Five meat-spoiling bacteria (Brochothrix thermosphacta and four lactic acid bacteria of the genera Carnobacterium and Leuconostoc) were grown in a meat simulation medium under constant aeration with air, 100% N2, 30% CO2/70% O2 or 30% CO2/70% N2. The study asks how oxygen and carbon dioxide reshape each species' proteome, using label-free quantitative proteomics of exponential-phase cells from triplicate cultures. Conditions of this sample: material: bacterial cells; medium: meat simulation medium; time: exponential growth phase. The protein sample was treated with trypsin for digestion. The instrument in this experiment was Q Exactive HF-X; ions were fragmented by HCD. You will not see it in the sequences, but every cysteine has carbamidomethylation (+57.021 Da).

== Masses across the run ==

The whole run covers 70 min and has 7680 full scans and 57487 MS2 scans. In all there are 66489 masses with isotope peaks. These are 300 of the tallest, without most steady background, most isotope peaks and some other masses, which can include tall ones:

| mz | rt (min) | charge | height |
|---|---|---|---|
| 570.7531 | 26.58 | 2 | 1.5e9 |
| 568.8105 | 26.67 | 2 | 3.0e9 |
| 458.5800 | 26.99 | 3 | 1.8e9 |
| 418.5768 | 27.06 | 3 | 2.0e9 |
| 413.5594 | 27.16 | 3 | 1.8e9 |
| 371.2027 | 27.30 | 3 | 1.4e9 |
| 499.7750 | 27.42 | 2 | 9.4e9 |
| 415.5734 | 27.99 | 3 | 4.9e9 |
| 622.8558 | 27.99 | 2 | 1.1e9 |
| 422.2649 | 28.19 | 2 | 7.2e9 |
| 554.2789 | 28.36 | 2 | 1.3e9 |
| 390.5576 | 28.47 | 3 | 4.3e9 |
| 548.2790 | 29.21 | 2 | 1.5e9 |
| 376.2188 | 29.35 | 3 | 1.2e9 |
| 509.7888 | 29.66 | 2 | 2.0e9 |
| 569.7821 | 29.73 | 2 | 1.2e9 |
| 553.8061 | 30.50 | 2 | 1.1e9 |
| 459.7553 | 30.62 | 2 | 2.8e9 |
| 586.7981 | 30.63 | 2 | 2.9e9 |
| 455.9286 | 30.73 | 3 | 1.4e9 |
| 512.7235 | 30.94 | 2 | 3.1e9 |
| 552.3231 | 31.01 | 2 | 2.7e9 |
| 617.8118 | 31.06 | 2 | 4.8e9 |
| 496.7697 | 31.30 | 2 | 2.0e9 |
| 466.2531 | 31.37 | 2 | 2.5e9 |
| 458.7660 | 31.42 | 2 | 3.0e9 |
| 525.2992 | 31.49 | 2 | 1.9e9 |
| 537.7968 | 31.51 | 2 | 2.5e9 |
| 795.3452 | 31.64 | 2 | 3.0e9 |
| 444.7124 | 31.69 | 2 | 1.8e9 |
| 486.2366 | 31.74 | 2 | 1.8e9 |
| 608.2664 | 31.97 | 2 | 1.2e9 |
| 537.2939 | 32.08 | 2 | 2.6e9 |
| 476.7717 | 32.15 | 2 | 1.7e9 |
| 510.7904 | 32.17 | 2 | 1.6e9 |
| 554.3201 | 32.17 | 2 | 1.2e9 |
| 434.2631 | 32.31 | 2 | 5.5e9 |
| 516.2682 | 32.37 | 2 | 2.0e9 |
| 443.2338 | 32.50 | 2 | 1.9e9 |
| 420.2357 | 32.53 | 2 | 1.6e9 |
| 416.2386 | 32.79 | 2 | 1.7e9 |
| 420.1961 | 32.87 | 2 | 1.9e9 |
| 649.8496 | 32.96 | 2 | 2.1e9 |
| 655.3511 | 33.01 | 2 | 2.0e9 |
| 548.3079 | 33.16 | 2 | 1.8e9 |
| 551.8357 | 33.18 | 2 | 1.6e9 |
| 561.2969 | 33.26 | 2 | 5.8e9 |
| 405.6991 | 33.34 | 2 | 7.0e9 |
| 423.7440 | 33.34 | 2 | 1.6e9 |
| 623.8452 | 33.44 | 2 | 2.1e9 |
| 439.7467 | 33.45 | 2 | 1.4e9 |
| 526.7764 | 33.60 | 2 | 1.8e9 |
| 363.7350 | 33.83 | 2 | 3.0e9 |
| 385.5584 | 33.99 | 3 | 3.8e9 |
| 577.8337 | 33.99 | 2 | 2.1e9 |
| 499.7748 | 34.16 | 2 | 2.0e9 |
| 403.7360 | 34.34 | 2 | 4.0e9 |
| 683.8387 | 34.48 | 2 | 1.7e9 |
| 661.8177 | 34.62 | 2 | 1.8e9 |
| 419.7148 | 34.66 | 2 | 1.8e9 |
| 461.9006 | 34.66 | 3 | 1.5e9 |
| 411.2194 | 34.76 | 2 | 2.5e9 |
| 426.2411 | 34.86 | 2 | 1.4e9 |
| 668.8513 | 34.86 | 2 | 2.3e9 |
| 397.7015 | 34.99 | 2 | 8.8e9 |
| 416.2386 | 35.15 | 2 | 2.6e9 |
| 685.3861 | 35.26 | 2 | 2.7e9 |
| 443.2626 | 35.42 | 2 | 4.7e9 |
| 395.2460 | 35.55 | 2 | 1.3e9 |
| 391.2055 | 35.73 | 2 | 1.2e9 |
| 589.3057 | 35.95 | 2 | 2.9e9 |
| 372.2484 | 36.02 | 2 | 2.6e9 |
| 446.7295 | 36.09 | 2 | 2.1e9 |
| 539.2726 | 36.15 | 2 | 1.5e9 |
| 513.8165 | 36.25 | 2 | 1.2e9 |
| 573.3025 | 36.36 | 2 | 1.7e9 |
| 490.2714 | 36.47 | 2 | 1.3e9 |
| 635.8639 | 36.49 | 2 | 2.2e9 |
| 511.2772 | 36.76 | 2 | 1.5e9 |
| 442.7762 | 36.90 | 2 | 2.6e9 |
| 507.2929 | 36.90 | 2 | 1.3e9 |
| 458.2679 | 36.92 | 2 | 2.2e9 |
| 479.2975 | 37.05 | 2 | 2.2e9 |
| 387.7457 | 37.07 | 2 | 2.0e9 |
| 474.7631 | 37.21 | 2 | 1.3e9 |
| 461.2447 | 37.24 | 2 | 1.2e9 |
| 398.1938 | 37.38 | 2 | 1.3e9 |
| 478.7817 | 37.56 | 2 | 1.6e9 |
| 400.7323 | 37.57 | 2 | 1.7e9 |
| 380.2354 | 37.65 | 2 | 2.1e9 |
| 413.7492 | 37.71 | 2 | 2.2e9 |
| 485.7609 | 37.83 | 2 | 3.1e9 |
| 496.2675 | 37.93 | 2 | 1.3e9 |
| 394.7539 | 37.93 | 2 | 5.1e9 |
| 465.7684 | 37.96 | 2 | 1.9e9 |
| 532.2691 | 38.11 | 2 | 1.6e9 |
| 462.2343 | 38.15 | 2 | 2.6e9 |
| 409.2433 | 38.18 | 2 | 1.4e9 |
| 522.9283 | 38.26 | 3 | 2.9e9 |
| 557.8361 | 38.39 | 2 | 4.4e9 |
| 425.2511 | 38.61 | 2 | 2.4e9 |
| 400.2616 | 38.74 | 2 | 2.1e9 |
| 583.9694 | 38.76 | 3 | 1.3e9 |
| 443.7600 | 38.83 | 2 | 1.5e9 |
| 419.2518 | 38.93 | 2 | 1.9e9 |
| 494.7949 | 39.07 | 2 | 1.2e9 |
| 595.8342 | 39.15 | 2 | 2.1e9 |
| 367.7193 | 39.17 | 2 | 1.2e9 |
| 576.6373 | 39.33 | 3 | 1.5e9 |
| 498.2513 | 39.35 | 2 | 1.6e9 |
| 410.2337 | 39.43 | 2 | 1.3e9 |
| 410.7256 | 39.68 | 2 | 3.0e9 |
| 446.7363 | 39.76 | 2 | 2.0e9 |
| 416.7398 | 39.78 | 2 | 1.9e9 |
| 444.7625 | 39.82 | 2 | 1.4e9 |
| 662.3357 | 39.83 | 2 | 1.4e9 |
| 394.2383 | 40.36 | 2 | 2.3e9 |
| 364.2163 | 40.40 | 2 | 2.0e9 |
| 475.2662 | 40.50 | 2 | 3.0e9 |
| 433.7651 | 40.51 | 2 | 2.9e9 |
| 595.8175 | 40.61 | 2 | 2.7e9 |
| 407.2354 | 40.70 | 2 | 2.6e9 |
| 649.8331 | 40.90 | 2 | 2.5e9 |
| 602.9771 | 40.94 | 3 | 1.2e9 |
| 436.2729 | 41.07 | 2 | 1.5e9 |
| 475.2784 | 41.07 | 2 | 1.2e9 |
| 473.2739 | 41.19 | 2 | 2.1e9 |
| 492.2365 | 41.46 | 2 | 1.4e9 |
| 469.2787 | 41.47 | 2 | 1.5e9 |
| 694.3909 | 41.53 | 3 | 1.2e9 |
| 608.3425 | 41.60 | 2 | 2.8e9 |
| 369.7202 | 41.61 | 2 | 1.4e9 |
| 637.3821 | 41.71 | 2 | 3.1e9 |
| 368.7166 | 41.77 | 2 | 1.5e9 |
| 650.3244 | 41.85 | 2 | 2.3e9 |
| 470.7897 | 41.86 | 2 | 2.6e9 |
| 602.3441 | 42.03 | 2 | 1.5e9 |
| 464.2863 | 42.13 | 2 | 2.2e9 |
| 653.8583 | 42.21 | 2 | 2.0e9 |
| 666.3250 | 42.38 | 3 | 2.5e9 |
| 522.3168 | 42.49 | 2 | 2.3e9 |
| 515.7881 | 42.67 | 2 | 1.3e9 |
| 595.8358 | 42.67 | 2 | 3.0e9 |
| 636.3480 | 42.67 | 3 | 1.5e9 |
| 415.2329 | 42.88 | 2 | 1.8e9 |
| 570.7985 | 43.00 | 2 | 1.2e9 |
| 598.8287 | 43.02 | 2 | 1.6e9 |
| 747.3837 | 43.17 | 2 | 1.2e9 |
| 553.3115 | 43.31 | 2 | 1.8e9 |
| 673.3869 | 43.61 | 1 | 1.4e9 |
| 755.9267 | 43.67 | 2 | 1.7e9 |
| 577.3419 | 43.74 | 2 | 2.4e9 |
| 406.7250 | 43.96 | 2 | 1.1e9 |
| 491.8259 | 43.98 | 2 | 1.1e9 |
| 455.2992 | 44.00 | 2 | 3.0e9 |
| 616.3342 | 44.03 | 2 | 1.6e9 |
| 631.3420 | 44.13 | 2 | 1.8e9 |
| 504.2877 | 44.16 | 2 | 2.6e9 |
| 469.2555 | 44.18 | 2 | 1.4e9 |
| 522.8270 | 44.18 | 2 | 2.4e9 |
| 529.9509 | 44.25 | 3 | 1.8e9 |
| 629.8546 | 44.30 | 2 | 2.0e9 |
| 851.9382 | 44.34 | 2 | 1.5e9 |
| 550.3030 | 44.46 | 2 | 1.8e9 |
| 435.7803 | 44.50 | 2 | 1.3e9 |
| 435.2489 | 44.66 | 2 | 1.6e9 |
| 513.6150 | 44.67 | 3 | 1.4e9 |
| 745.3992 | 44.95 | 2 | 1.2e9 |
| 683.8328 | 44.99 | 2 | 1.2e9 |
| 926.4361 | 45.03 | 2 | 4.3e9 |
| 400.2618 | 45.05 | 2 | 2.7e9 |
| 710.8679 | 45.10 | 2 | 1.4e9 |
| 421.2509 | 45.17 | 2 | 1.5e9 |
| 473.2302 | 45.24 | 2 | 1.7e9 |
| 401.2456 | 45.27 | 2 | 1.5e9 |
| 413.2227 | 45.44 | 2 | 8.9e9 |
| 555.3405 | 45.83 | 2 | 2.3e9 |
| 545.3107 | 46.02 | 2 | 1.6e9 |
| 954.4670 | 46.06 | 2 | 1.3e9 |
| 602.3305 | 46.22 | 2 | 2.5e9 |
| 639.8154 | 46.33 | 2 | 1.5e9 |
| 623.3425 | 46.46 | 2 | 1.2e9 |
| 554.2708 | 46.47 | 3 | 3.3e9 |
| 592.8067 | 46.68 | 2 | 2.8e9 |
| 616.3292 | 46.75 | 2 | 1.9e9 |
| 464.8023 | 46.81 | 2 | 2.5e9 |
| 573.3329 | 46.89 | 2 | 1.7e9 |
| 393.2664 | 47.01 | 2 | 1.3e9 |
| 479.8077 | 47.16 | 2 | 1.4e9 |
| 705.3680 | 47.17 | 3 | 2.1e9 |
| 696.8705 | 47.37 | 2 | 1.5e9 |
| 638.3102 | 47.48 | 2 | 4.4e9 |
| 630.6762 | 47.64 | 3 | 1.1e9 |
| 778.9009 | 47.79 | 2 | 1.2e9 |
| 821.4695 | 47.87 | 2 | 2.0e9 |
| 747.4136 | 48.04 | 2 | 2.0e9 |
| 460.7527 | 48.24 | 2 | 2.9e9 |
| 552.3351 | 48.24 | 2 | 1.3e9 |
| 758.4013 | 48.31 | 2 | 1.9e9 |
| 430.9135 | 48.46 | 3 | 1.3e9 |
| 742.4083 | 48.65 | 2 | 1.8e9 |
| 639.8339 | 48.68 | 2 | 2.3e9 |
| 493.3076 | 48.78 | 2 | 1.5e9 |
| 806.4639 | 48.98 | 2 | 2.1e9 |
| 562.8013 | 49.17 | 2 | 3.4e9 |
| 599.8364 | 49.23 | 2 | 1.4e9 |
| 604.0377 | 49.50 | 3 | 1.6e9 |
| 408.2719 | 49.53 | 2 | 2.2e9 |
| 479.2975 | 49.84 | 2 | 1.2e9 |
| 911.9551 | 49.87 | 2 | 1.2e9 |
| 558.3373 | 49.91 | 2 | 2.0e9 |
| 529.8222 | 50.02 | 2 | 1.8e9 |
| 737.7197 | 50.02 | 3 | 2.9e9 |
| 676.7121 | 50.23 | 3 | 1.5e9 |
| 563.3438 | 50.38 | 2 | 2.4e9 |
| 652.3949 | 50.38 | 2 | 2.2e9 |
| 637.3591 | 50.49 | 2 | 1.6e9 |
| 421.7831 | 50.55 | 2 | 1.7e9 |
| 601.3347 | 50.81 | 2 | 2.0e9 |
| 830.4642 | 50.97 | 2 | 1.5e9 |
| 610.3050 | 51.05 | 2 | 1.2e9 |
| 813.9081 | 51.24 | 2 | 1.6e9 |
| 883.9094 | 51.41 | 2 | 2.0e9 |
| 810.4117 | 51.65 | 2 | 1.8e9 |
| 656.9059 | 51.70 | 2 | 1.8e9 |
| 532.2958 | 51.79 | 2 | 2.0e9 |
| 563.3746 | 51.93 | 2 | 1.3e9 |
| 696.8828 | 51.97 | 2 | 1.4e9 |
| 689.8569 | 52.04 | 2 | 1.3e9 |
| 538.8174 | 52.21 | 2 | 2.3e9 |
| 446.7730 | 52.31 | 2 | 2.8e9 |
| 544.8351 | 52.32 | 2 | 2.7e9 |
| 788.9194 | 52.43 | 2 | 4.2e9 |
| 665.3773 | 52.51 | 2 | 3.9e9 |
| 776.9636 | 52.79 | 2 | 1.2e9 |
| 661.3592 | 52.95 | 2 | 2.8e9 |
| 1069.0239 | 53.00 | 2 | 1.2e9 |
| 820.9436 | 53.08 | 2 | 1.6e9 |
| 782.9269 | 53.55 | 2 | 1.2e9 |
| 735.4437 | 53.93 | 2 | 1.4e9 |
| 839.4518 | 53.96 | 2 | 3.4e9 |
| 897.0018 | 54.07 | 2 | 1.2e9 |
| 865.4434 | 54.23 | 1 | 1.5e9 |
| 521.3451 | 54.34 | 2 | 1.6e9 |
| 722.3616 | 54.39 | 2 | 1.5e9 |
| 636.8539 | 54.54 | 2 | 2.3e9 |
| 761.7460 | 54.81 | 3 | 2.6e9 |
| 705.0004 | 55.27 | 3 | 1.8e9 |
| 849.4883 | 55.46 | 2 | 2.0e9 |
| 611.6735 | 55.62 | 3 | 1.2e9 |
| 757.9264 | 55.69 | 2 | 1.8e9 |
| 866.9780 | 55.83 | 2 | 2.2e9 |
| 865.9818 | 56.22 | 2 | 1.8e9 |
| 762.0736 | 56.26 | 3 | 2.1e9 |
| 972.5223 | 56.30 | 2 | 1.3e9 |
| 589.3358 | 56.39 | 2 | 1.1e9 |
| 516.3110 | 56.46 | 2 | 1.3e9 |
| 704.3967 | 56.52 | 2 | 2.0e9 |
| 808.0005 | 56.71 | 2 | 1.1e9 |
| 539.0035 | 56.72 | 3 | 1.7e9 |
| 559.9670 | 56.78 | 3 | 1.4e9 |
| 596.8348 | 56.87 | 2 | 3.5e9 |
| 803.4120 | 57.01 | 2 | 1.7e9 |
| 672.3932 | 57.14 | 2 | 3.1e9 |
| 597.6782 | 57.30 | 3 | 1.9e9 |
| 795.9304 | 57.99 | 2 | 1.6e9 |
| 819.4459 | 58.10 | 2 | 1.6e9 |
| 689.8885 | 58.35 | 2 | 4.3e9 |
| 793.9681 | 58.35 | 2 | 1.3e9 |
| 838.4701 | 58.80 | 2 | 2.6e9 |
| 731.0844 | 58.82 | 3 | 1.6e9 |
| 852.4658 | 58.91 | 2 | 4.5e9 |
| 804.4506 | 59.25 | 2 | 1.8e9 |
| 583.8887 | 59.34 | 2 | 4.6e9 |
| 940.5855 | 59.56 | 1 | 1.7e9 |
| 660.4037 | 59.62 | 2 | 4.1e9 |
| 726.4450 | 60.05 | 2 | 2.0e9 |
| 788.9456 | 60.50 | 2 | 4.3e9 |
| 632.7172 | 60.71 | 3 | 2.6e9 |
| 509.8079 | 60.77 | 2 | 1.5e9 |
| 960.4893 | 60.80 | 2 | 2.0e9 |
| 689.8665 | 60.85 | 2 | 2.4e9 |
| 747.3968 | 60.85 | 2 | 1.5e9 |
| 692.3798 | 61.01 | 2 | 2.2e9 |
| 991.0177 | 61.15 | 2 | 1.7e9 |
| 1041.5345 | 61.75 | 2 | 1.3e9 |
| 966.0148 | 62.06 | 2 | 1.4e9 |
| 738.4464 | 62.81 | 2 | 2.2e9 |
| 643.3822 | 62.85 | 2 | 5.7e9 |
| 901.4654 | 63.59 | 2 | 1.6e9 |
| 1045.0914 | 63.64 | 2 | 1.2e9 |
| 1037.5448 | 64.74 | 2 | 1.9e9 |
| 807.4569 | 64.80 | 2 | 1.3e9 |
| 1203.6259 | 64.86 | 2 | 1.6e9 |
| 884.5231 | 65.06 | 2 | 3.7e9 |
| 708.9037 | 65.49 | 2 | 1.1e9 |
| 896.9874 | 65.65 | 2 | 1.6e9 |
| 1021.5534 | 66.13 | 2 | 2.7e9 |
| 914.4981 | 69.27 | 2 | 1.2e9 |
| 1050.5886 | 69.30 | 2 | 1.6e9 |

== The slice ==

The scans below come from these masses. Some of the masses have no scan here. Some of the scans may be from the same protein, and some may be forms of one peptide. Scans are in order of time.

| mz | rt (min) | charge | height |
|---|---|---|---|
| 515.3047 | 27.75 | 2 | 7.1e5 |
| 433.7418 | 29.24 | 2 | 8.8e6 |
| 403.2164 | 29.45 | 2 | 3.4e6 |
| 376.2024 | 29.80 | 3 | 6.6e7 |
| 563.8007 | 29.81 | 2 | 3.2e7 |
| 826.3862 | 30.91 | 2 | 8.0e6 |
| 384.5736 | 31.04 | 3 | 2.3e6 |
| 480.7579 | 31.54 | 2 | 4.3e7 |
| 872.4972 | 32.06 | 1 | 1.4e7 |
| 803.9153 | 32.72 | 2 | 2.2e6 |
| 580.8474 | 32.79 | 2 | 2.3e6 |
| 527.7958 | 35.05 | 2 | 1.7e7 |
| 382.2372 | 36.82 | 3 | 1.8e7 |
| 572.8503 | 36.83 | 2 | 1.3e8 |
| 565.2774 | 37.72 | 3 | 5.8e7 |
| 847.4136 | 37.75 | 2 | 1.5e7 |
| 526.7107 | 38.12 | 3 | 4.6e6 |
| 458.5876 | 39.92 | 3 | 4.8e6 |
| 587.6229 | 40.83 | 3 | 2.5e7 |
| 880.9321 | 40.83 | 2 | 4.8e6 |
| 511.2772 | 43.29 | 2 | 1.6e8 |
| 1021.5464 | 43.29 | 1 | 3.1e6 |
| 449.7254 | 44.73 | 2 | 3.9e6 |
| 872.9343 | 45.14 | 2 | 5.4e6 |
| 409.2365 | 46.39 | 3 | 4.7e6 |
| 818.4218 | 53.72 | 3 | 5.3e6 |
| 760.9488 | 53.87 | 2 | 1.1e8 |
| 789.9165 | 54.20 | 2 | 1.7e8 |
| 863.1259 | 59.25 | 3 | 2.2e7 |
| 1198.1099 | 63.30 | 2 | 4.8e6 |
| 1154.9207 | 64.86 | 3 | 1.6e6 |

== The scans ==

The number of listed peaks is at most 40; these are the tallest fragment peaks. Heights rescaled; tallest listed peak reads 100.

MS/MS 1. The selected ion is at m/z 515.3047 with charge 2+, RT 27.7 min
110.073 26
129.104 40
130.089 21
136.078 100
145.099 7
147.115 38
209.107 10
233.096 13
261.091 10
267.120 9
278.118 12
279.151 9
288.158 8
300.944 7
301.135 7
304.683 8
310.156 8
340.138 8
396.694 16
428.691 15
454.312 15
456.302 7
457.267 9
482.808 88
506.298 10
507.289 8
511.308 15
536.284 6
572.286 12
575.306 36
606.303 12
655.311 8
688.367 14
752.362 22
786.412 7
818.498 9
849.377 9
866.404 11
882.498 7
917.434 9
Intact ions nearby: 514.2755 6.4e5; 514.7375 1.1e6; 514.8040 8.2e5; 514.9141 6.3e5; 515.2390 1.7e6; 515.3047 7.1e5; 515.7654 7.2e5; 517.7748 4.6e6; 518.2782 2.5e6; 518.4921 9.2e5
Proposed peptide: RIASM(ox)PPLK selected as M+1 - about even, 55%; or something else - about even, 45%
Peak labels: 129.104 is y1-H2O | 130.089 is y1-NH3 | 147.115 is y1 | 279.151 is b5-H2O^2 | 288.158 is b5^2 | 454.312 is y4 | 482.808 is precursor-CH4SO^2 | 506.298 is precursor-NH3^2 | 511.308 is b5-CH4SO | 575.306 is b5 | 818.498 is b8-CH4SO | 882.498 is b8

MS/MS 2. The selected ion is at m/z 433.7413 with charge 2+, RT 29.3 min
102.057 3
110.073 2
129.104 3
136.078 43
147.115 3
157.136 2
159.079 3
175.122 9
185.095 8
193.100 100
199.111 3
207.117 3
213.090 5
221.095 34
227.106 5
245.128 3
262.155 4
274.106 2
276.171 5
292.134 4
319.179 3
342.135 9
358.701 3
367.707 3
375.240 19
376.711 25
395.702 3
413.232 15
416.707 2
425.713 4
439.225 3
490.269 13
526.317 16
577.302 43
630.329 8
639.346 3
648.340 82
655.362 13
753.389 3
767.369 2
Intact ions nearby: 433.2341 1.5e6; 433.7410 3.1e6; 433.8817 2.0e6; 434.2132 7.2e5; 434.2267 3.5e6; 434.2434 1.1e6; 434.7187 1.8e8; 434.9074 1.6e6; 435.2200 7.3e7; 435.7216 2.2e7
Proposed peptide: LNTVYEK - about even, 45%; or something else - about even, 55%
Peak labels: 136.078 is immonium Y | 147.115 is y1 | 439.225 is y3 | 639.346 is y5 | 753.389 is y6

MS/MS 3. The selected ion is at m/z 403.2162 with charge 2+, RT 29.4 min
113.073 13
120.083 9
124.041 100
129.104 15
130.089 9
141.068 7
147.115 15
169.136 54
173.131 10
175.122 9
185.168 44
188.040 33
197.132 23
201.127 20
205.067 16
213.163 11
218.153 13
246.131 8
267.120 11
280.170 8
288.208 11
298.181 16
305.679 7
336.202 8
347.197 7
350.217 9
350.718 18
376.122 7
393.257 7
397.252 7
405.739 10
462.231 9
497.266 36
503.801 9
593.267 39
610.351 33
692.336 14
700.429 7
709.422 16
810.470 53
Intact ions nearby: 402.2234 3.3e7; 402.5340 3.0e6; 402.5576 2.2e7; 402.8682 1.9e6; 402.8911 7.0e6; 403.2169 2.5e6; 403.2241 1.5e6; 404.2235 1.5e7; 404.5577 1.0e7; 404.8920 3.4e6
Proposed peptide: IVMDEAK - almost certain, 99%
Peak labels: 129.104 is y1-H2O | 130.089 is y1-NH3 | 147.115 is y1 | 185.168 is a2 | 201.127 is y2-NH3 | 213.163 is b2 | 218.153 is y2 | 347.197 is y3 | 376.122 is int. MDE | 462.231 is y4 | 593.267 is y5 | 692.336 is y6

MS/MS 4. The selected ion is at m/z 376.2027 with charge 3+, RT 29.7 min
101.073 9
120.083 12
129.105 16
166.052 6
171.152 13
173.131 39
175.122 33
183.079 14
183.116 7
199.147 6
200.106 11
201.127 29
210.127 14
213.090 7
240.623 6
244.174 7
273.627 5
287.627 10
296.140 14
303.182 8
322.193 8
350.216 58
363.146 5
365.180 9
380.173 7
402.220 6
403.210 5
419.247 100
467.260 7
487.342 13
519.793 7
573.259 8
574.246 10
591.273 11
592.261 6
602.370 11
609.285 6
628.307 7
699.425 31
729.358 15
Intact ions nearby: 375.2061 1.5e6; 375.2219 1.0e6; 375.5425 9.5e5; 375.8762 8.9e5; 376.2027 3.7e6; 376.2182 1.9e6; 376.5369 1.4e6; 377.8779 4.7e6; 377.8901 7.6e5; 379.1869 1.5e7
Proposed peptide: QHNQTVPFR - almost certain, 99%
Peak labels: 101.073 is a1 | 120.083 is immonium F | 175.122 is y1 | 210.127 is y3^2 | 296.140 is b5-H2O^2 | 322.193 is y2 | 363.146 is b3-NH3 | 380.173 is b3 | 402.220 is y3-NH3 | 403.210 is b7^2 | 419.247 is y3 | 591.273 is b5-H2O | 592.261 is b5-NH3 | 609.285 is b5

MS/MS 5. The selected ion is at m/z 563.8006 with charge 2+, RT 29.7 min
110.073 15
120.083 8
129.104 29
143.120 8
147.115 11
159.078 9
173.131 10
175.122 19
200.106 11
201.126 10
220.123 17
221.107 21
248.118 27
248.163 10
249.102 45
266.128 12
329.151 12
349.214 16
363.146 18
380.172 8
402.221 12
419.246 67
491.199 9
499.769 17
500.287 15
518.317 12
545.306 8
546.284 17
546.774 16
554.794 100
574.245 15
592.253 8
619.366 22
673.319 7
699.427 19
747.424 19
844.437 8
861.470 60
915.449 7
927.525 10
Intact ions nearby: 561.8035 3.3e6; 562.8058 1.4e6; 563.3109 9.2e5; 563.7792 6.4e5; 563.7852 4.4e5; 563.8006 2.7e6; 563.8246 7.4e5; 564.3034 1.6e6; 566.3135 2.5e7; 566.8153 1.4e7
Same neutral mass as scan 4, at another charge and at about the same time. Shared peaks include that scan's b3, y1 and y3.
Proposed peptide: QHNQTVPFR - almost certain, 99%
Peak labels: 110.073 is immonium H | 120.083 is immonium F | 173.131 is int. TV-CO | 175.122 is y1 | 201.126 is int. TV | 248.118 is b2-H2O | 249.102 is b2-NH3 | 266.128 is b2 | 363.146 is b3-NH3 | 380.172 is b3 | 402.221 is y3-NH3 | 419.246 is y3 | 499.769 is y8^2 | 518.317 is y4 | 554.794 is precursor-H2O^2 | 592.253 is b5-NH3 | 619.366 is y5 | 747.424 is y6 | 844.437 is y7-NH3 | 861.470 is y7

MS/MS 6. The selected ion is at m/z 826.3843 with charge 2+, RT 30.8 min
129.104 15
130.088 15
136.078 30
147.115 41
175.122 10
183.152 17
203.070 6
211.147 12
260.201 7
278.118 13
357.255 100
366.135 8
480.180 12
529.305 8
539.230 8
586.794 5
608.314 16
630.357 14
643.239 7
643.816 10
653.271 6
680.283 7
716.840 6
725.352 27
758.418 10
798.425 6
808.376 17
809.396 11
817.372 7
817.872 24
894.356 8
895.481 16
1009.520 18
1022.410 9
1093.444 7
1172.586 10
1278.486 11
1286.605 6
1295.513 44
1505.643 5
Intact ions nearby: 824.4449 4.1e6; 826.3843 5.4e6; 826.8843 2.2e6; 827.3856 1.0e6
Proposed peptide: SDYNYNHQTGDPIK - almost certain, 99%
Peak labels: 129.104 is y1-H2O | 130.088 is y1-NH3 | 136.078 is immonium Y | 147.115 is y1 | 183.152 is int. PI-CO | 203.070 is b2 | 211.147 is int. PI | 260.201 is y2 | 278.118 is int. YN | 357.255 is y3 | 366.135 is b3 | 480.180 is b4 | 529.305 is y5 | 586.794 is y10^2 | 630.357 is y6 | 643.239 is b5 | 643.816 is y11^2 | 716.840 is y12-NH3^2 | 725.352 is y12^2 | 758.418 is y7 | 817.372 is precursor-H2O^2 | 817.872 is precursor-NH3^2 | 894.356 is b7 | 895.481 is y8 | 1009.520 is y9 | 1022.410 is b8 | 1172.586 is y10 | 1278.486 is b11-NH3 | 1295.513 is b11 | 1505.643 is b13

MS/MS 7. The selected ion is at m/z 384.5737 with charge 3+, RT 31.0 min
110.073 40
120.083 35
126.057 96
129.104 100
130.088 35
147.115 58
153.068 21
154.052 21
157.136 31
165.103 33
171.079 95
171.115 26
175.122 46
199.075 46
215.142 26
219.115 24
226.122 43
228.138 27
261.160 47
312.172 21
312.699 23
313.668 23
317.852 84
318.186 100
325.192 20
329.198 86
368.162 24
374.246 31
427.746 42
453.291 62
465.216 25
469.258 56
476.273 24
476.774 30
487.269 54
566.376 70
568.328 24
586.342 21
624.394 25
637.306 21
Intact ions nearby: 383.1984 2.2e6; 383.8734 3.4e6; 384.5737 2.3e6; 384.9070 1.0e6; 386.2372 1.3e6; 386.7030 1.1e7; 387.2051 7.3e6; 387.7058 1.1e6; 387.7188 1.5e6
Proposed peptide: KPQVLVGTPGR - almost certain, 99%
Peak labels: 165.103 is y3^2 | 175.122 is y1 | 312.172 is y3-NH3 | 325.192 is int. PQV | 329.198 is y3 | 453.291 is b4 | 469.258 is y5-H2O | 487.269 is y5 | 566.376 is b5 | 568.328 is y6-H2O | 586.342 is y6

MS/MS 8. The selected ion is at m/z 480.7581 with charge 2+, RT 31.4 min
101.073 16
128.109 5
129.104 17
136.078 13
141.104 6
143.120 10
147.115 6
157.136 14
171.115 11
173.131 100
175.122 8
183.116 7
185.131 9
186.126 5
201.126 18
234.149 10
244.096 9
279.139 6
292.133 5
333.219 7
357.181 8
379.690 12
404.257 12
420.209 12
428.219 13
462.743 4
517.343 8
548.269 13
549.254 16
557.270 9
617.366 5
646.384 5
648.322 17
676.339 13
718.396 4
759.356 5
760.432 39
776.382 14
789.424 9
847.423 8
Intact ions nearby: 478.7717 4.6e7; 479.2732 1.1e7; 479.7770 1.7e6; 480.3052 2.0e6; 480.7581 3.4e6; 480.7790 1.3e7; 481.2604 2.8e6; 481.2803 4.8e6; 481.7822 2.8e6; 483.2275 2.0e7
Proposed peptide: LAQVENMR - almost certain, 99%
Peak labels: 101.073 is immonium Q | 157.136 is a2 | 175.122 is y1 | 185.131 is b2 | 357.181 is int. QVE | 379.690 is y6-H2O^2 | 420.209 is y3 | 428.219 is int. AQVE | 549.254 is y4 | 648.322 is y5 | 759.356 is y6-NH3 | 776.382 is y6 | 847.423 is y7
Another precursor seems to contribute: TVNEIAVSK (2+), giving 147.115 is y1 | 201.126 is b2 | 234.149 is y2 | 333.219 is y3 | 404.257 is y4 | 517.343 is y5 | 646.384 is y6 | 760.432 is y7

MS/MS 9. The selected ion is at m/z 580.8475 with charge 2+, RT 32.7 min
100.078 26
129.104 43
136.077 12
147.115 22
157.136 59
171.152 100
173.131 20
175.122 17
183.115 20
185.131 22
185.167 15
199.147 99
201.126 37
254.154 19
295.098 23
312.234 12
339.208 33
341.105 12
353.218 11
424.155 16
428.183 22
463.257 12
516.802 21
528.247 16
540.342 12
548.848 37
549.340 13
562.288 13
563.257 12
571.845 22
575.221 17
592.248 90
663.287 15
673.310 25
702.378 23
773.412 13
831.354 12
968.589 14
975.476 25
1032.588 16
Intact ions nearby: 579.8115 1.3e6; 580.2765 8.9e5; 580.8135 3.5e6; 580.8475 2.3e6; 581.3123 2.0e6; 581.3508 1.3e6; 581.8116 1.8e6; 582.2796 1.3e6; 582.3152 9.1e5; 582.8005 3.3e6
Proposed peptide: KPVM(ox)LIGTGTK - highly likely, 90%
Peak labels: 147.115 is y1 | 463.257 is y5 | 516.802 is y10^2 | 1032.588 is y10

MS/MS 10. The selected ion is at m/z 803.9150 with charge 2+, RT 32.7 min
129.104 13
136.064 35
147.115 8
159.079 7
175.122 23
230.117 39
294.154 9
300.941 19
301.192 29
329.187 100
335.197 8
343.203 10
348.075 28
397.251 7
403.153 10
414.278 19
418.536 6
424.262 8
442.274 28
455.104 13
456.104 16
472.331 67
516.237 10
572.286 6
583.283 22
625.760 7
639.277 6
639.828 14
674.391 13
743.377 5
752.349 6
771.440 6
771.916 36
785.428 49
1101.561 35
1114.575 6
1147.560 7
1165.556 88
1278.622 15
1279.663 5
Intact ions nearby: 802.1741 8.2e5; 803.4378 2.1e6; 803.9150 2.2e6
Proposed peptide: TGAVIPSDKVTDEM(ox)K - almost certain, 99%
Peak labels: 129.104 is y1-H2O | 147.115 is y1 | 159.079 is b2 | 230.117 is b3 | 294.154 is y2 | 301.192 is a4 | 329.187 is b4 | 343.203 is int. DKV | 397.251 is int. VIPS | 414.278 is a5 | 424.262 is b5-H2O | 442.274 is b5 | 583.283 is y10^2 | 639.277 is y5 | 639.828 is y11^2 | 771.916 is precursor-CH4SO^2 | 1101.561 is y10-CH4SO | 1147.560 is y10-H2O | 1165.556 is y10

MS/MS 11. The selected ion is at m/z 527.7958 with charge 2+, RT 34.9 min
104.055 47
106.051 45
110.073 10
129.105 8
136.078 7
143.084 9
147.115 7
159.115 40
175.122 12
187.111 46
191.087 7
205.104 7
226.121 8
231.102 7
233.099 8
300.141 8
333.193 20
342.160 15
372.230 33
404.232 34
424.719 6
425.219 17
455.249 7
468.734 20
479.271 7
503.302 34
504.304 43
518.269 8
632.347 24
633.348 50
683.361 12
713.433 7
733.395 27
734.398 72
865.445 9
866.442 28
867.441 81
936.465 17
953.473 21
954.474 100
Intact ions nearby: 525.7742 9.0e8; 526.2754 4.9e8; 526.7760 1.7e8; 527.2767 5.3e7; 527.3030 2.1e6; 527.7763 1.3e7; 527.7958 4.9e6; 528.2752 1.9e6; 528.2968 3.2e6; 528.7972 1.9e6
Proposed peptide: FGHLIDPQK - highly likely, 90%
Peak labels: 110.073 is immonium H | 129.105 is y1-H2O | 147.115 is y1 | 205.104 is b2 | 342.160 is b3 | 372.230 is y3 | 455.249 is b4 | 683.361 is b6 | 713.433 is y6

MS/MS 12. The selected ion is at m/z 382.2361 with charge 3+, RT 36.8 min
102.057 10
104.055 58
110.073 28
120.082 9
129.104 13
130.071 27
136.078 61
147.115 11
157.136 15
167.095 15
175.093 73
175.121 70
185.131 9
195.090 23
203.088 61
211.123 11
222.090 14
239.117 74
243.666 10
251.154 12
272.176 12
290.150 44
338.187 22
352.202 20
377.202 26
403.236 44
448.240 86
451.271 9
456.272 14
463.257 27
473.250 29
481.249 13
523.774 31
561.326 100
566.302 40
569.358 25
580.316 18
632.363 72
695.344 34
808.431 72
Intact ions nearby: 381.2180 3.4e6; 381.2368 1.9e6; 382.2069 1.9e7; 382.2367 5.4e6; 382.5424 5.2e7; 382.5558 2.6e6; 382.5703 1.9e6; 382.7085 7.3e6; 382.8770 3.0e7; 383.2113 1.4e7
Proposed peptide: KPVMLIGTGTK - highly likely, 90%
Peak labels: 104.055 is immonium M | 147.115 is y1 | 451.271 is y9-H2O^2 | 456.272 is b4 | 463.257 is y5 | 569.358 is b5

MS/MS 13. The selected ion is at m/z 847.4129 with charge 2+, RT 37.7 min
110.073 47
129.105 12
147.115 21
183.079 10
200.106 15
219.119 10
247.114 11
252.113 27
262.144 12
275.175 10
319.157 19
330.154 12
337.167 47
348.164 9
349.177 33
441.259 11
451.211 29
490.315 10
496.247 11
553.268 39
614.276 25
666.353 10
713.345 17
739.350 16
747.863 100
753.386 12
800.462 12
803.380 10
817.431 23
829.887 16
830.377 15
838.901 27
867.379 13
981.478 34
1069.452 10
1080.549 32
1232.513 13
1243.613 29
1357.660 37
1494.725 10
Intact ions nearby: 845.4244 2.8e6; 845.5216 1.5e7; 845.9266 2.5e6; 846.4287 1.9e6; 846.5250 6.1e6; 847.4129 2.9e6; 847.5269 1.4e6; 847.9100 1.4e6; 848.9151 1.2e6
Proposed peptide: AQHNYVNNSLGFSDK - almost certain, 99%
Peak labels: 110.073 is immonium H | 129.105 is y1-H2O | 147.115 is y1 | 183.079 is b2-NH3 | 200.106 is b2 | 252.113 is int. HN | 262.144 is y2 | 319.157 is b3-H2O | 337.167 is b3 | 349.177 is y3 | 451.211 is b4 | 496.247 is y4 | 553.268 is y5 | 614.276 is b5 | 666.353 is y6 | 713.345 is b6 | 739.350 is y13-NH3^2 | 747.863 is y13^2 | 753.386 is y7 | 803.380 is y14-NH3^2 | 838.901 is precursor-NH3^2 | 981.478 is y9 | 1080.549 is y10 | 1243.613 is y11 | 1357.660 is y12 | 1494.725 is y13

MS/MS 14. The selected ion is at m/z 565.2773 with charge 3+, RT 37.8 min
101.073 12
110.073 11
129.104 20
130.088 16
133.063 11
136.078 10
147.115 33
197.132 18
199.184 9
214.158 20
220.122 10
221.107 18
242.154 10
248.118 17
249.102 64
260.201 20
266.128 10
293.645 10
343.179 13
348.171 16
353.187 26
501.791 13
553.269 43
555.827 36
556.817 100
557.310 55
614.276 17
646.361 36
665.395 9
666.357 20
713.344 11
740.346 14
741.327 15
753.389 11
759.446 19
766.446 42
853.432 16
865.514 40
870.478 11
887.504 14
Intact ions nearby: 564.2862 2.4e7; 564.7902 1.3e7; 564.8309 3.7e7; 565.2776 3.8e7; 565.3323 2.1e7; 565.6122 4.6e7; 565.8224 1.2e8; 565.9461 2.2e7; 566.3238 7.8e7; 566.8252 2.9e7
The same neutral mass as scan 13, at another charge and at about the same time. The peaks in common include that scan's b5, b6, y1, y5, y6 and y7.
Proposed peptide: AQHNYVNNSLGFSDK - highly likely, 90%
Peak labels: 101.073 is immonium Q | 110.073 is immonium H | 129.104 is y1-H2O | 130.088 is y1-NH3 | 136.078 is immonium Y | 147.115 is y1 | 348.171 is b6-H2O^2 | 553.269 is y5 | 614.276 is b5 | 666.357 is y6 | 713.344 is b6 | 753.389 is y7

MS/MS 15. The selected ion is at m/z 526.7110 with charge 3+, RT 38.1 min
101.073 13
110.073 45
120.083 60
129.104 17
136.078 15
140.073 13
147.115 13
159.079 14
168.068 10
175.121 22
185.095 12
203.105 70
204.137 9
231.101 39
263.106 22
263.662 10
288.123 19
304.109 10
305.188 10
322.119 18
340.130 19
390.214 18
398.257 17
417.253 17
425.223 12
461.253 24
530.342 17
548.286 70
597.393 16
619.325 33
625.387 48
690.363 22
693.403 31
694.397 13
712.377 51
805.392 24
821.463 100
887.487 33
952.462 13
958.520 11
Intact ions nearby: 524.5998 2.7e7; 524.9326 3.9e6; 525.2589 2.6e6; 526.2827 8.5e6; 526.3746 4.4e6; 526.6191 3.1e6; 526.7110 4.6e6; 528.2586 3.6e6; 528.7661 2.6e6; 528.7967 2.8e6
Proposed peptide: no confident match

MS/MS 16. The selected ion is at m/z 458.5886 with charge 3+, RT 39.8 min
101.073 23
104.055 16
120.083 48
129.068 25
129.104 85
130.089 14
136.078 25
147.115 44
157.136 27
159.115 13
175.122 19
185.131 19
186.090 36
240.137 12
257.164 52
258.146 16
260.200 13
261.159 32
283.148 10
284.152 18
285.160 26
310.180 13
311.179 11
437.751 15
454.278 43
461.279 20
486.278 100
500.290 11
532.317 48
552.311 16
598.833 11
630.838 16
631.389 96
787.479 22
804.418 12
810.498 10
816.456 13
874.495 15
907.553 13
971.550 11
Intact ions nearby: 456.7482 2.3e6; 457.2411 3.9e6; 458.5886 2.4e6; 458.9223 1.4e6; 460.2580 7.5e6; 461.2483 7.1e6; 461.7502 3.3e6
Proposed peptide: IASMPPLKDVM(ox)R - highly likely, 90%
Peak labels: 104.055 is immonium M | 157.136 is a2 | 175.122 is y1 | 185.131 is b2 | 437.751 is y7^2 | 454.278 is y8-CH4SO^2 | 486.278 is y8^2 | 598.833 is y11-CH4SO^2 | 630.838 is y11^2 | 810.498 is y7-CH4SO | 874.495 is y7 | 907.553 is y8-CH4SO | 971.550 is y8

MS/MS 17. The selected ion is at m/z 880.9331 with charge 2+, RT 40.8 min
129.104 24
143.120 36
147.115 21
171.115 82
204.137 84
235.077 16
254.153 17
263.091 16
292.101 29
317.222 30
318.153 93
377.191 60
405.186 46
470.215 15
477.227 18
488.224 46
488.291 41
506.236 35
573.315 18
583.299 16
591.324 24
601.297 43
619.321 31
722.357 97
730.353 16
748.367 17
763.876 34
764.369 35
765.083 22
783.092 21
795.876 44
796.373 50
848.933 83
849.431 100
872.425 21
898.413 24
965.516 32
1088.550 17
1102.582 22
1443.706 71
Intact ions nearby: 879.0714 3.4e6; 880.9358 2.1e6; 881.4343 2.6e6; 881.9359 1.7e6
Proposed peptide: GIM(ox)PDEHSNYLGNIGK - almost certain, 99%
Peak labels: 129.104 is y1-H2O | 143.120 is a2 | 147.115 is y1 | 171.115 is b2 | 204.137 is y2 | 254.153 is b3-CH4SO | 317.222 is y3 | 318.153 is b3 | 488.291 is y5 | 722.357 is y13^2 | 763.876 is y14-CH4SO^2 | 795.876 is y14^2 | 796.373 is y14^2 isotope | 848.933 is precursor-CH4SO^2 | 849.431 is precursor-CH4SO^2 isotope | 872.425 is precursor-NH3^2 | 965.516 is y9 | 1102.582 is y10 | 1443.706 is y13

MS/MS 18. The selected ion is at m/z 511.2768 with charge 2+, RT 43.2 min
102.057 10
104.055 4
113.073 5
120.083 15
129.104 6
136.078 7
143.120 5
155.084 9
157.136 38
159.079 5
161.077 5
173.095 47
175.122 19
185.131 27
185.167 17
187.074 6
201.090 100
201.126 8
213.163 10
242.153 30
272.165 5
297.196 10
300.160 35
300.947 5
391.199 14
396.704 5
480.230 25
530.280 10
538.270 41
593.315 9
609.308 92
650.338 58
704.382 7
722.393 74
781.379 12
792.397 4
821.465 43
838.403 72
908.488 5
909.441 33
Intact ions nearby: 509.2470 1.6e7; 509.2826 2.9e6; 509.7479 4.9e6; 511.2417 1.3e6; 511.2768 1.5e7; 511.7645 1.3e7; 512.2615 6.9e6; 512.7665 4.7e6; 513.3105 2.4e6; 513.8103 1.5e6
Proposed peptide: AEVLAFSER - almost certain, 99%
Peak labels: 102.057 is immonium E | 120.083 is immonium F | 173.095 is a2 | 175.122 is y1 | 185.167 is int. VL-CO | 201.090 is b2 | 213.163 is int. VL | 272.165 is a3 | 300.160 is b3 | 391.199 is y3 | 538.270 is y4 | 609.308 is y5 | 704.382 is y6-H2O | 722.393 is y6 | 821.465 is y7
Another precursor seems to contribute: LAGMGISMSR (2+), giving 185.131 is b2 | 242.153 is b3 | 480.230 is y4 | 593.315 is y5 | 650.338 is y6 | 781.379 is y7 | 838.403 is y8 | 909.441 is y9

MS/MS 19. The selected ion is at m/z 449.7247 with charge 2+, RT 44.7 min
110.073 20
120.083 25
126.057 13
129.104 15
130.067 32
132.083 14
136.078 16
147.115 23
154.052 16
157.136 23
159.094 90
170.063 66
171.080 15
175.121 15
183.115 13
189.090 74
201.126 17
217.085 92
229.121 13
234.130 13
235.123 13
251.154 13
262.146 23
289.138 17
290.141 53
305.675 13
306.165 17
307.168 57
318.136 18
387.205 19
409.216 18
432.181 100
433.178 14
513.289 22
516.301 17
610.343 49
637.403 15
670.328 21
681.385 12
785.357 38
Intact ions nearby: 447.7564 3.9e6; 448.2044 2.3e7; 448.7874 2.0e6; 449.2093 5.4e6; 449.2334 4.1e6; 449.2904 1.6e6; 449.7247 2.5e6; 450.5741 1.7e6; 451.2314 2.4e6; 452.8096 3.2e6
Proposed peptide: LDNFFDK - highly likely, 90%
Peak labels: 120.083 is immonium F | 129.104 is y1-H2O | 147.115 is y1 | 201.126 is a2 | 229.121 is b2 | 262.146 is y2 | 409.216 is y3 | 670.328 is y5 | 785.357 is y6

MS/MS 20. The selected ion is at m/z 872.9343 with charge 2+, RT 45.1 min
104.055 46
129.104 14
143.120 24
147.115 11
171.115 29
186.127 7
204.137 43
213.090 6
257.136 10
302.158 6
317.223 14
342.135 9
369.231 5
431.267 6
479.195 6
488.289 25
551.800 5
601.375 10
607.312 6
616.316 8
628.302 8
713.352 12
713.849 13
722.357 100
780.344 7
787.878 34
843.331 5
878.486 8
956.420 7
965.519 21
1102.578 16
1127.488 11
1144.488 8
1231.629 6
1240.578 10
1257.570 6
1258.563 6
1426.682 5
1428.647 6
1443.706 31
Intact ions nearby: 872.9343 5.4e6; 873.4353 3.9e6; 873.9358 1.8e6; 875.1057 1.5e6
Against scan 17, the neutral mass is about 16.00 Da lighter. The peaks in common include that scan's y1, y2, y3, y5, y9, y10, y13 and y13^2. Moved by the same mass, divided by the ion's charge: scan 17's b3 to 302.158, y14^2 to 787.878.
Proposed peptide: GIMPDEHSNYLGNIGK - almost certain, 99%
Peak labels: 104.055 is immonium M | 129.104 is y1-H2O | 143.120 is a2 | 147.115 is y1 | 171.115 is b2 | 186.127 is y2-H2O | 204.137 is y2 | 213.090 is int. PD | 302.158 is b3 | 317.223 is y3 | 342.135 is int. PDE | 431.267 is y4 | 479.195 is int. PDEH | 488.289 is y5 | 601.375 is y6 | 607.312 is y11-H2O^2 | 616.316 is y11^2 | 713.352 is y13-H2O^2 | 713.849 is y13-NH3^2 | 722.357 is y13^2 | 780.344 is b7 | 787.878 is y14^2 | 878.486 is y8 | 965.519 is y9 | 1102.578 is y10 | 1144.488 is b10 | 1231.629 is y11 | 1257.570 is b11 | 1258.563 is b11 isotope | 1426.682 is y13-NH3 | 1428.647 is b13 | 1443.706 is y13

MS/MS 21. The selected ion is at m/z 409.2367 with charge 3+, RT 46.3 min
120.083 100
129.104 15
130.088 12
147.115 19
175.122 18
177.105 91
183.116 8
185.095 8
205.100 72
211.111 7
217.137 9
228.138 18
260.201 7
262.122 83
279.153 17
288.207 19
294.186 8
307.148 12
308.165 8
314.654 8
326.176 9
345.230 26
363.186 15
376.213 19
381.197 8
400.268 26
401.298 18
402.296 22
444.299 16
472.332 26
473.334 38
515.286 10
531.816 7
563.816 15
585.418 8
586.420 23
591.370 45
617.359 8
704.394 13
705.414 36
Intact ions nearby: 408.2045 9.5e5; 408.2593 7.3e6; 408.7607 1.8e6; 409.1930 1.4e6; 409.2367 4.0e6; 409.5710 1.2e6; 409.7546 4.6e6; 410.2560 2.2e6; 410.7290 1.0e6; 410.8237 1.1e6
Proposed peptide: VPFM(ox)VHVPGVK - highly likely, 90%
Peak labels: 120.083 is immonium F | 130.088 is y1-NH3 | 147.115 is y1 | 515.286 is y9^2 | 563.816 is y10^2

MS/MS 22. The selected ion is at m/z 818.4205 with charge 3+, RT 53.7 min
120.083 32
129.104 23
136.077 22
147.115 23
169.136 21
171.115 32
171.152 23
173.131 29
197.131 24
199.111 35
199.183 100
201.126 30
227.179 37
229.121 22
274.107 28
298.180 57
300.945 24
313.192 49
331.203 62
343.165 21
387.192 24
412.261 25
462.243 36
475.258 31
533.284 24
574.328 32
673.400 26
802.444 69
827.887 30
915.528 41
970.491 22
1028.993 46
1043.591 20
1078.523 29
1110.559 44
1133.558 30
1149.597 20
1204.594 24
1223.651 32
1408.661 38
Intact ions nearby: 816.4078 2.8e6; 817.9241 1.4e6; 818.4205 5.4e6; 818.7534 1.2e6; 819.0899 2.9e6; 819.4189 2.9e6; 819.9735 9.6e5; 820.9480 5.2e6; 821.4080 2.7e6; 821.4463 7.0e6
Proposed peptide: LDNFFDKVESSQQIEVVAGEAK - highly likely, 90%
Peak labels: 120.083 is immonium F | 129.104 is y1-H2O | 147.115 is y1 | 201.126 is a2 | 229.121 is b2 | 343.165 is b3 | 387.192 is y4-NH3 | 475.258 is y5 | 574.328 is y6 | 673.400 is y7 | 802.444 is y8 | 915.528 is y9 | 1043.591 is y10

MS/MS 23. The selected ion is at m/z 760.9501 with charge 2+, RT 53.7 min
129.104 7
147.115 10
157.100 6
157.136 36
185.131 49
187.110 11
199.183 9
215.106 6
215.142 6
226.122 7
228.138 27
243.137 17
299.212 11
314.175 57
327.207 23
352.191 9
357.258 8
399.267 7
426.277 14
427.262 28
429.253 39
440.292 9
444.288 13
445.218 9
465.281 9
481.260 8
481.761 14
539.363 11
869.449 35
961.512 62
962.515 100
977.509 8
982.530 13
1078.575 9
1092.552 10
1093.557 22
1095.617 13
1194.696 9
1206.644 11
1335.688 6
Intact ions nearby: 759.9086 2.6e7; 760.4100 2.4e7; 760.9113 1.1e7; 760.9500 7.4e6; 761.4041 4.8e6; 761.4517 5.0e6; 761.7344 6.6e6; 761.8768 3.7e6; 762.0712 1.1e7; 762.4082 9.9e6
Proposed peptide: GVAVVIIPDDIPANK - almost certain, 99%
Peak labels: 129.104 is a2 | 147.115 is y1 | 157.100 is b2 | 228.138 is b3 | 299.212 is a4 | 327.207 is b4 | 426.277 is b5 | 429.253 is y4 | 539.363 is b6 | 869.449 is y8 | 982.530 is y9 | 1095.617 is y10 | 1194.696 is y11
Another precursor seems to contribute: ALELMPQYESPLK (2+), giving 185.131 is b2 | 314.175 is b3 | 357.258 is y3 | 427.262 is b4 | 444.288 is y4 | 961.512 is y8 | 1092.552 is y9

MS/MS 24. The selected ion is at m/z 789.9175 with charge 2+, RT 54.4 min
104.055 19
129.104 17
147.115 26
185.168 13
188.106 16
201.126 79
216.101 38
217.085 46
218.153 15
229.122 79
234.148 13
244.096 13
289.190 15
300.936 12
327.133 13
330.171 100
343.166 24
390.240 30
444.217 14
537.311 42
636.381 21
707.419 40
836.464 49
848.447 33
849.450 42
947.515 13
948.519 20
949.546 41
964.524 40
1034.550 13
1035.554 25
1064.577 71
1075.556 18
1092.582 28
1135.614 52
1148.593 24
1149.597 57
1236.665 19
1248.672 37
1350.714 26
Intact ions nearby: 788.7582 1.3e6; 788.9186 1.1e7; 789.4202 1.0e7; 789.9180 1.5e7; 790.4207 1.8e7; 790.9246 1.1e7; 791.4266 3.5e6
Proposed peptide: VENTADLEAVFTAAK - almost certain, 99%
Peak labels: 129.104 is y1-H2O | 147.115 is y1 | 188.106 is int. NT-CO | 201.126 is a2 | 216.101 is int. NT | 218.153 is y2 | 229.122 is b2 | 244.096 is int. EN | 289.190 is y3 | 343.166 is b3 | 390.240 is y4 | 444.217 is b4 | 537.311 is y5 | 636.381 is y6 | 707.419 is y7 | 836.464 is y8 | 949.546 is y9 | 1064.577 is y10 | 1135.614 is y11 | 1236.665 is y12 | 1350.714 is y13
Another precursor seems to contribute: TDLVNSVAEATELSK (2+), giving 217.085 is b2 | 234.148 is y2 | 330.171 is b3 | 848.447 is y8 | 947.515 is y9 | 1034.550 is y10 | 1148.593 is y11

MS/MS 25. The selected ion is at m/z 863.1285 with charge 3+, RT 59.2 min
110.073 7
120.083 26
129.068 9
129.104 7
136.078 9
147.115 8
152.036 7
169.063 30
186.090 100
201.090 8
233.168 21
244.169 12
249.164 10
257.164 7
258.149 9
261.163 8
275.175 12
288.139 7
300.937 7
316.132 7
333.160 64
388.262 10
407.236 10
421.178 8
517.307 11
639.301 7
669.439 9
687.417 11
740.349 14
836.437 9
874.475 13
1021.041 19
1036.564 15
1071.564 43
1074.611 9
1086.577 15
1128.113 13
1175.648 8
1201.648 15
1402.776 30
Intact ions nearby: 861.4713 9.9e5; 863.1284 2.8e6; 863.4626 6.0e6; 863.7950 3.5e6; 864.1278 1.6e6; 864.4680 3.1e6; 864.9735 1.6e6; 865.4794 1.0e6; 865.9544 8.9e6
Proposed peptide: GQFITGMAELHPDINYLGIEIQK - highly likely, 90%
Peak labels: 110.073 is immonium H | 120.083 is immonium F | 129.104 is y1-H2O | 136.078 is immonium Y | 147.115 is y1 | 169.063 is b2-NH3 | 186.090 is b2 | 201.090 is int. AE | 233.168 is int. FI-CO | 257.164 is y2-H2O | 258.149 is y2-NH3 | 261.163 is int. FI | 275.175 is y2 | 316.132 is b3-NH3 | 333.160 is b3 | 388.262 is y3 | 517.307 is y4 | 687.417 is y6 | 1021.041 is y18^2 | 1071.564 is y19^2 | 1128.113 is y20^2 | 1201.648 is y21^2 | 1402.776 is y12

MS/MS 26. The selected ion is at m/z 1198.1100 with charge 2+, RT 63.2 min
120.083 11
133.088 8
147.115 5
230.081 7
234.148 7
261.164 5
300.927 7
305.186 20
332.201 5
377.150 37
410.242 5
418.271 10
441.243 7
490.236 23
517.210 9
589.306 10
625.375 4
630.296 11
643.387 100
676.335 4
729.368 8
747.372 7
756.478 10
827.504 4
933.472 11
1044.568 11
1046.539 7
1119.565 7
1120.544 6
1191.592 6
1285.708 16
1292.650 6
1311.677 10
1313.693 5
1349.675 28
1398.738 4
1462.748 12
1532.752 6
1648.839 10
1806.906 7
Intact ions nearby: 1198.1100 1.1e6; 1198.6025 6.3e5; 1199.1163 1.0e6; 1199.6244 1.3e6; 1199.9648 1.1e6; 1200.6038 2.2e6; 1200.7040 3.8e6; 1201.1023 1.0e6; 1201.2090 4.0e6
Proposed peptide: NDFLVSAWLGTM(ox)GCALPGAIASK - almost certain, 99%
Peak labels: 120.083 is immonium F | 147.115 is y1 | 230.081 is b2 | 234.148 is y2 | 261.164 is int. FL | 305.186 is y3 | 377.150 is b3 | 410.242 is int. PGAIA | 418.271 is y4 | 490.236 is b4 | 589.306 is b5 | 625.375 is y7-H2O | 643.387 is y7 | 676.335 is b6 | 729.368 is b7-H2O | 747.372 is b7 | 756.478 is y8 | 827.504 is y9 | 933.472 is b8 | 1044.568 is y11 | 1046.539 is b9 | 1191.592 is y12 | 1292.650 is y13 | 1349.675 is y14 | 1462.748 is y15 | 1648.839 is y16 | 1806.906 is y18

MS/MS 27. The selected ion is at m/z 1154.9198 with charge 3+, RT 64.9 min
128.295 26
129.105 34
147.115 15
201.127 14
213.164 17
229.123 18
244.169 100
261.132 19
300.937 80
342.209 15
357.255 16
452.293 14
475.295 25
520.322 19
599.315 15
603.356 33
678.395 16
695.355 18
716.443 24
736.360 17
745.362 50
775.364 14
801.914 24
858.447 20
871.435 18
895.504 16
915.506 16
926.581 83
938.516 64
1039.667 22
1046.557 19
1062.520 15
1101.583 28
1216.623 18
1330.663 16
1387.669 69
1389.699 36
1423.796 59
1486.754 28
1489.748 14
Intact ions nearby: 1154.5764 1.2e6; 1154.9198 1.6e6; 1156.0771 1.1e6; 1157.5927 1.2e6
Proposed peptide: IGTKPAFEAMQEADLLLM(ox)VGNDYPYGTYLPK selected as M+1 - highly likely, 90%
Peak labels: 129.105 is y1-H2O | 147.115 is y1 | 244.169 is y2 | 342.209 is int. DLL | 357.255 is y3 | 520.322 is y4 | 603.356 is y5-H2O | 678.395 is y6 | 695.355 is int. PYGTYL | 736.360 is b14-H2O^2 | 745.362 is b14^2 | 801.914 is b15^2 | 858.447 is b16^2 | 915.506 is b9 | 938.516 is y8 | 1046.557 is b10 | 1101.583 is y9 | 1216.623 is y10 | 1330.663 is y11 | 1387.669 is y12 | 1486.754 is y13 | 1489.748 is b14

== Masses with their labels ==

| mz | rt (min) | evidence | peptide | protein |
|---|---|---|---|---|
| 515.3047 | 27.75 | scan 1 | RIASM(ox)PPLK selected as M+1 (uncertain) | Putative pyruvate oxidase, thiamin-dependent, FAD-binding (A0A2X0Q197), if the peptide is right |
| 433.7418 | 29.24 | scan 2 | LNTVYEK (only a guess) | ATP-dependent helicase (A0A1D2L254), if the peptide is right |
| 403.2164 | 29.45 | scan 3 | IVMDEAK | Putative pyruvate oxidase, thiamin-dependent, FAD-binding (A0A2X0Q197) |
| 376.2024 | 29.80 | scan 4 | QHNQTVPFR | ltaSB |
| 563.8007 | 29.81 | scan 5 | QHNQTVPFR | ltaSB |
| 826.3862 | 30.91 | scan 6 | SDYNYNHQTGDPIK | ltaSB |
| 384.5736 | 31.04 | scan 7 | KPQVLVGTPGR | ATP-dependent helicase (A0A1D2L254) |
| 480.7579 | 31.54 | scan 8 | LAQVENMR | ATP-dependent helicase (A0A1D2L254) |
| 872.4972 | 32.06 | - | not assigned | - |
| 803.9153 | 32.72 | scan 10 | TGAVIPSDKVTDEM(ox)K | ltaSB |
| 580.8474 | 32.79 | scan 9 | KPVM(ox)LIGTGTK | Putative pyruvate oxidase, thiamin-dependent, FAD-binding (A0A2X0Q197) |
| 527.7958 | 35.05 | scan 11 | FGHLIDPQK | ATP-dependent helicase (A0A1D2L254) |
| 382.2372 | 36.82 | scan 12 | KPVMLIGTGTK | Putative pyruvate oxidase, thiamin-dependent, FAD-binding (A0A2X0Q197) |
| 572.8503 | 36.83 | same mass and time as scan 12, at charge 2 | KPVMLIGTGTK | Putative pyruvate oxidase, thiamin-dependent, FAD-binding (A0A2X0Q197) |
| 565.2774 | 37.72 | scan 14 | AQHNYVNNSLGFSDK | ltaSB |
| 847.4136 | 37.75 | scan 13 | AQHNYVNNSLGFSDK | ltaSB |
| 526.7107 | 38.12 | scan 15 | not assigned | - |
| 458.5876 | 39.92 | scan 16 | IASMPPLKDVM(ox)R | Putative pyruvate oxidase, thiamin-dependent, FAD-binding (A0A2X0Q197) |
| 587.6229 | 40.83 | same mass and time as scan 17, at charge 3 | GIM(ox)PDEHSNYLGNIGK | Putative pyruvate oxidase, thiamin-dependent, FAD-binding (A0A2X0Q197) |
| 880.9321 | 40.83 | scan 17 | GIM(ox)PDEHSNYLGNIGK | Putative pyruvate oxidase, thiamin-dependent, FAD-binding (A0A2X0Q197) |
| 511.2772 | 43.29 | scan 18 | AEVLAFSER | Putative pyruvate oxidase, thiamin-dependent, FAD-binding (A0A2X0Q197) |
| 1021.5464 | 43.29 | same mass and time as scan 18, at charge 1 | AEVLAFSER | Putative pyruvate oxidase, thiamin-dependent, FAD-binding (A0A2X0Q197) |
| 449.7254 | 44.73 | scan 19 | LDNFFDK | ATP-dependent helicase (A0A1D2L254) |
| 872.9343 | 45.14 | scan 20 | GIMPDEHSNYLGNIGK | Putative pyruvate oxidase, thiamin-dependent, FAD-binding (A0A2X0Q197) |
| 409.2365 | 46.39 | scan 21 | VPFM(ox)VHVPGVK | ltaSB |
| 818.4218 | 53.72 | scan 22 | LDNFFDKVESSQQIEVVAGEAK | ATP-dependent helicase (A0A1D2L254) |
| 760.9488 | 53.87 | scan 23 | GVAVVIIPDDIPANK | Putative pyruvate oxidase, thiamin-dependent, FAD-binding (A0A2X0Q197) |
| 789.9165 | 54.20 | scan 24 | VENTADLEAVFTAAK | Putative pyruvate oxidase, thiamin-dependent, FAD-binding (A0A2X0Q197) |
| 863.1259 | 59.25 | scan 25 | GQFITGMAELHPDINYLGIEIQK | trmB |
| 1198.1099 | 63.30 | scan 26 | NDFLVSAWLGTM(ox)GCALPGAIASK | Putative pyruvate oxidase, thiamin-dependent, FAD-binding (A0A2X0Q197) |
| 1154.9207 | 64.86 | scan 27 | IGTKPAFEAMQEADLLLM(ox)VGNDYPYGTYLPK selected as M+1 | Putative pyruvate oxidase, thiamin-dependent, FAD-binding (A0A2X0Q197) |

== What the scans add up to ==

- Scans 3, 9, 12, 16, 17, 18, 20, 23, 24, 26 and 27: 9 peptides of Putative pyruvate oxidase, thiamin-dependent, FAD-binding (BTBSAS_160025, A0A2X0Q197). These scans cover residues 155-169, 205-215, 219-227, 240-286, 399-421, 503-517, 540-546 and 562-573 of its 576 residues. Scan 1 may belong here too.
- Scans 4, 5, 6, 10, 13, 14 and 21: 5 peptides of Lipoteichoic acid synthase (ltaSB, A0A1D2LX46). These scans cover residues 509-519, 558-566, 587-616 and 637-650 of its 657 residues.
- Scans 7, 8, 11, 19 and 22: 5 peptides of ATP-dependent helicase (BTBSAS_10292, A0A1D2L254). These scans cover residues 115-125, 184-205, 229-236 and 364-372 of its 374 residues. Scan 2 may belong here too.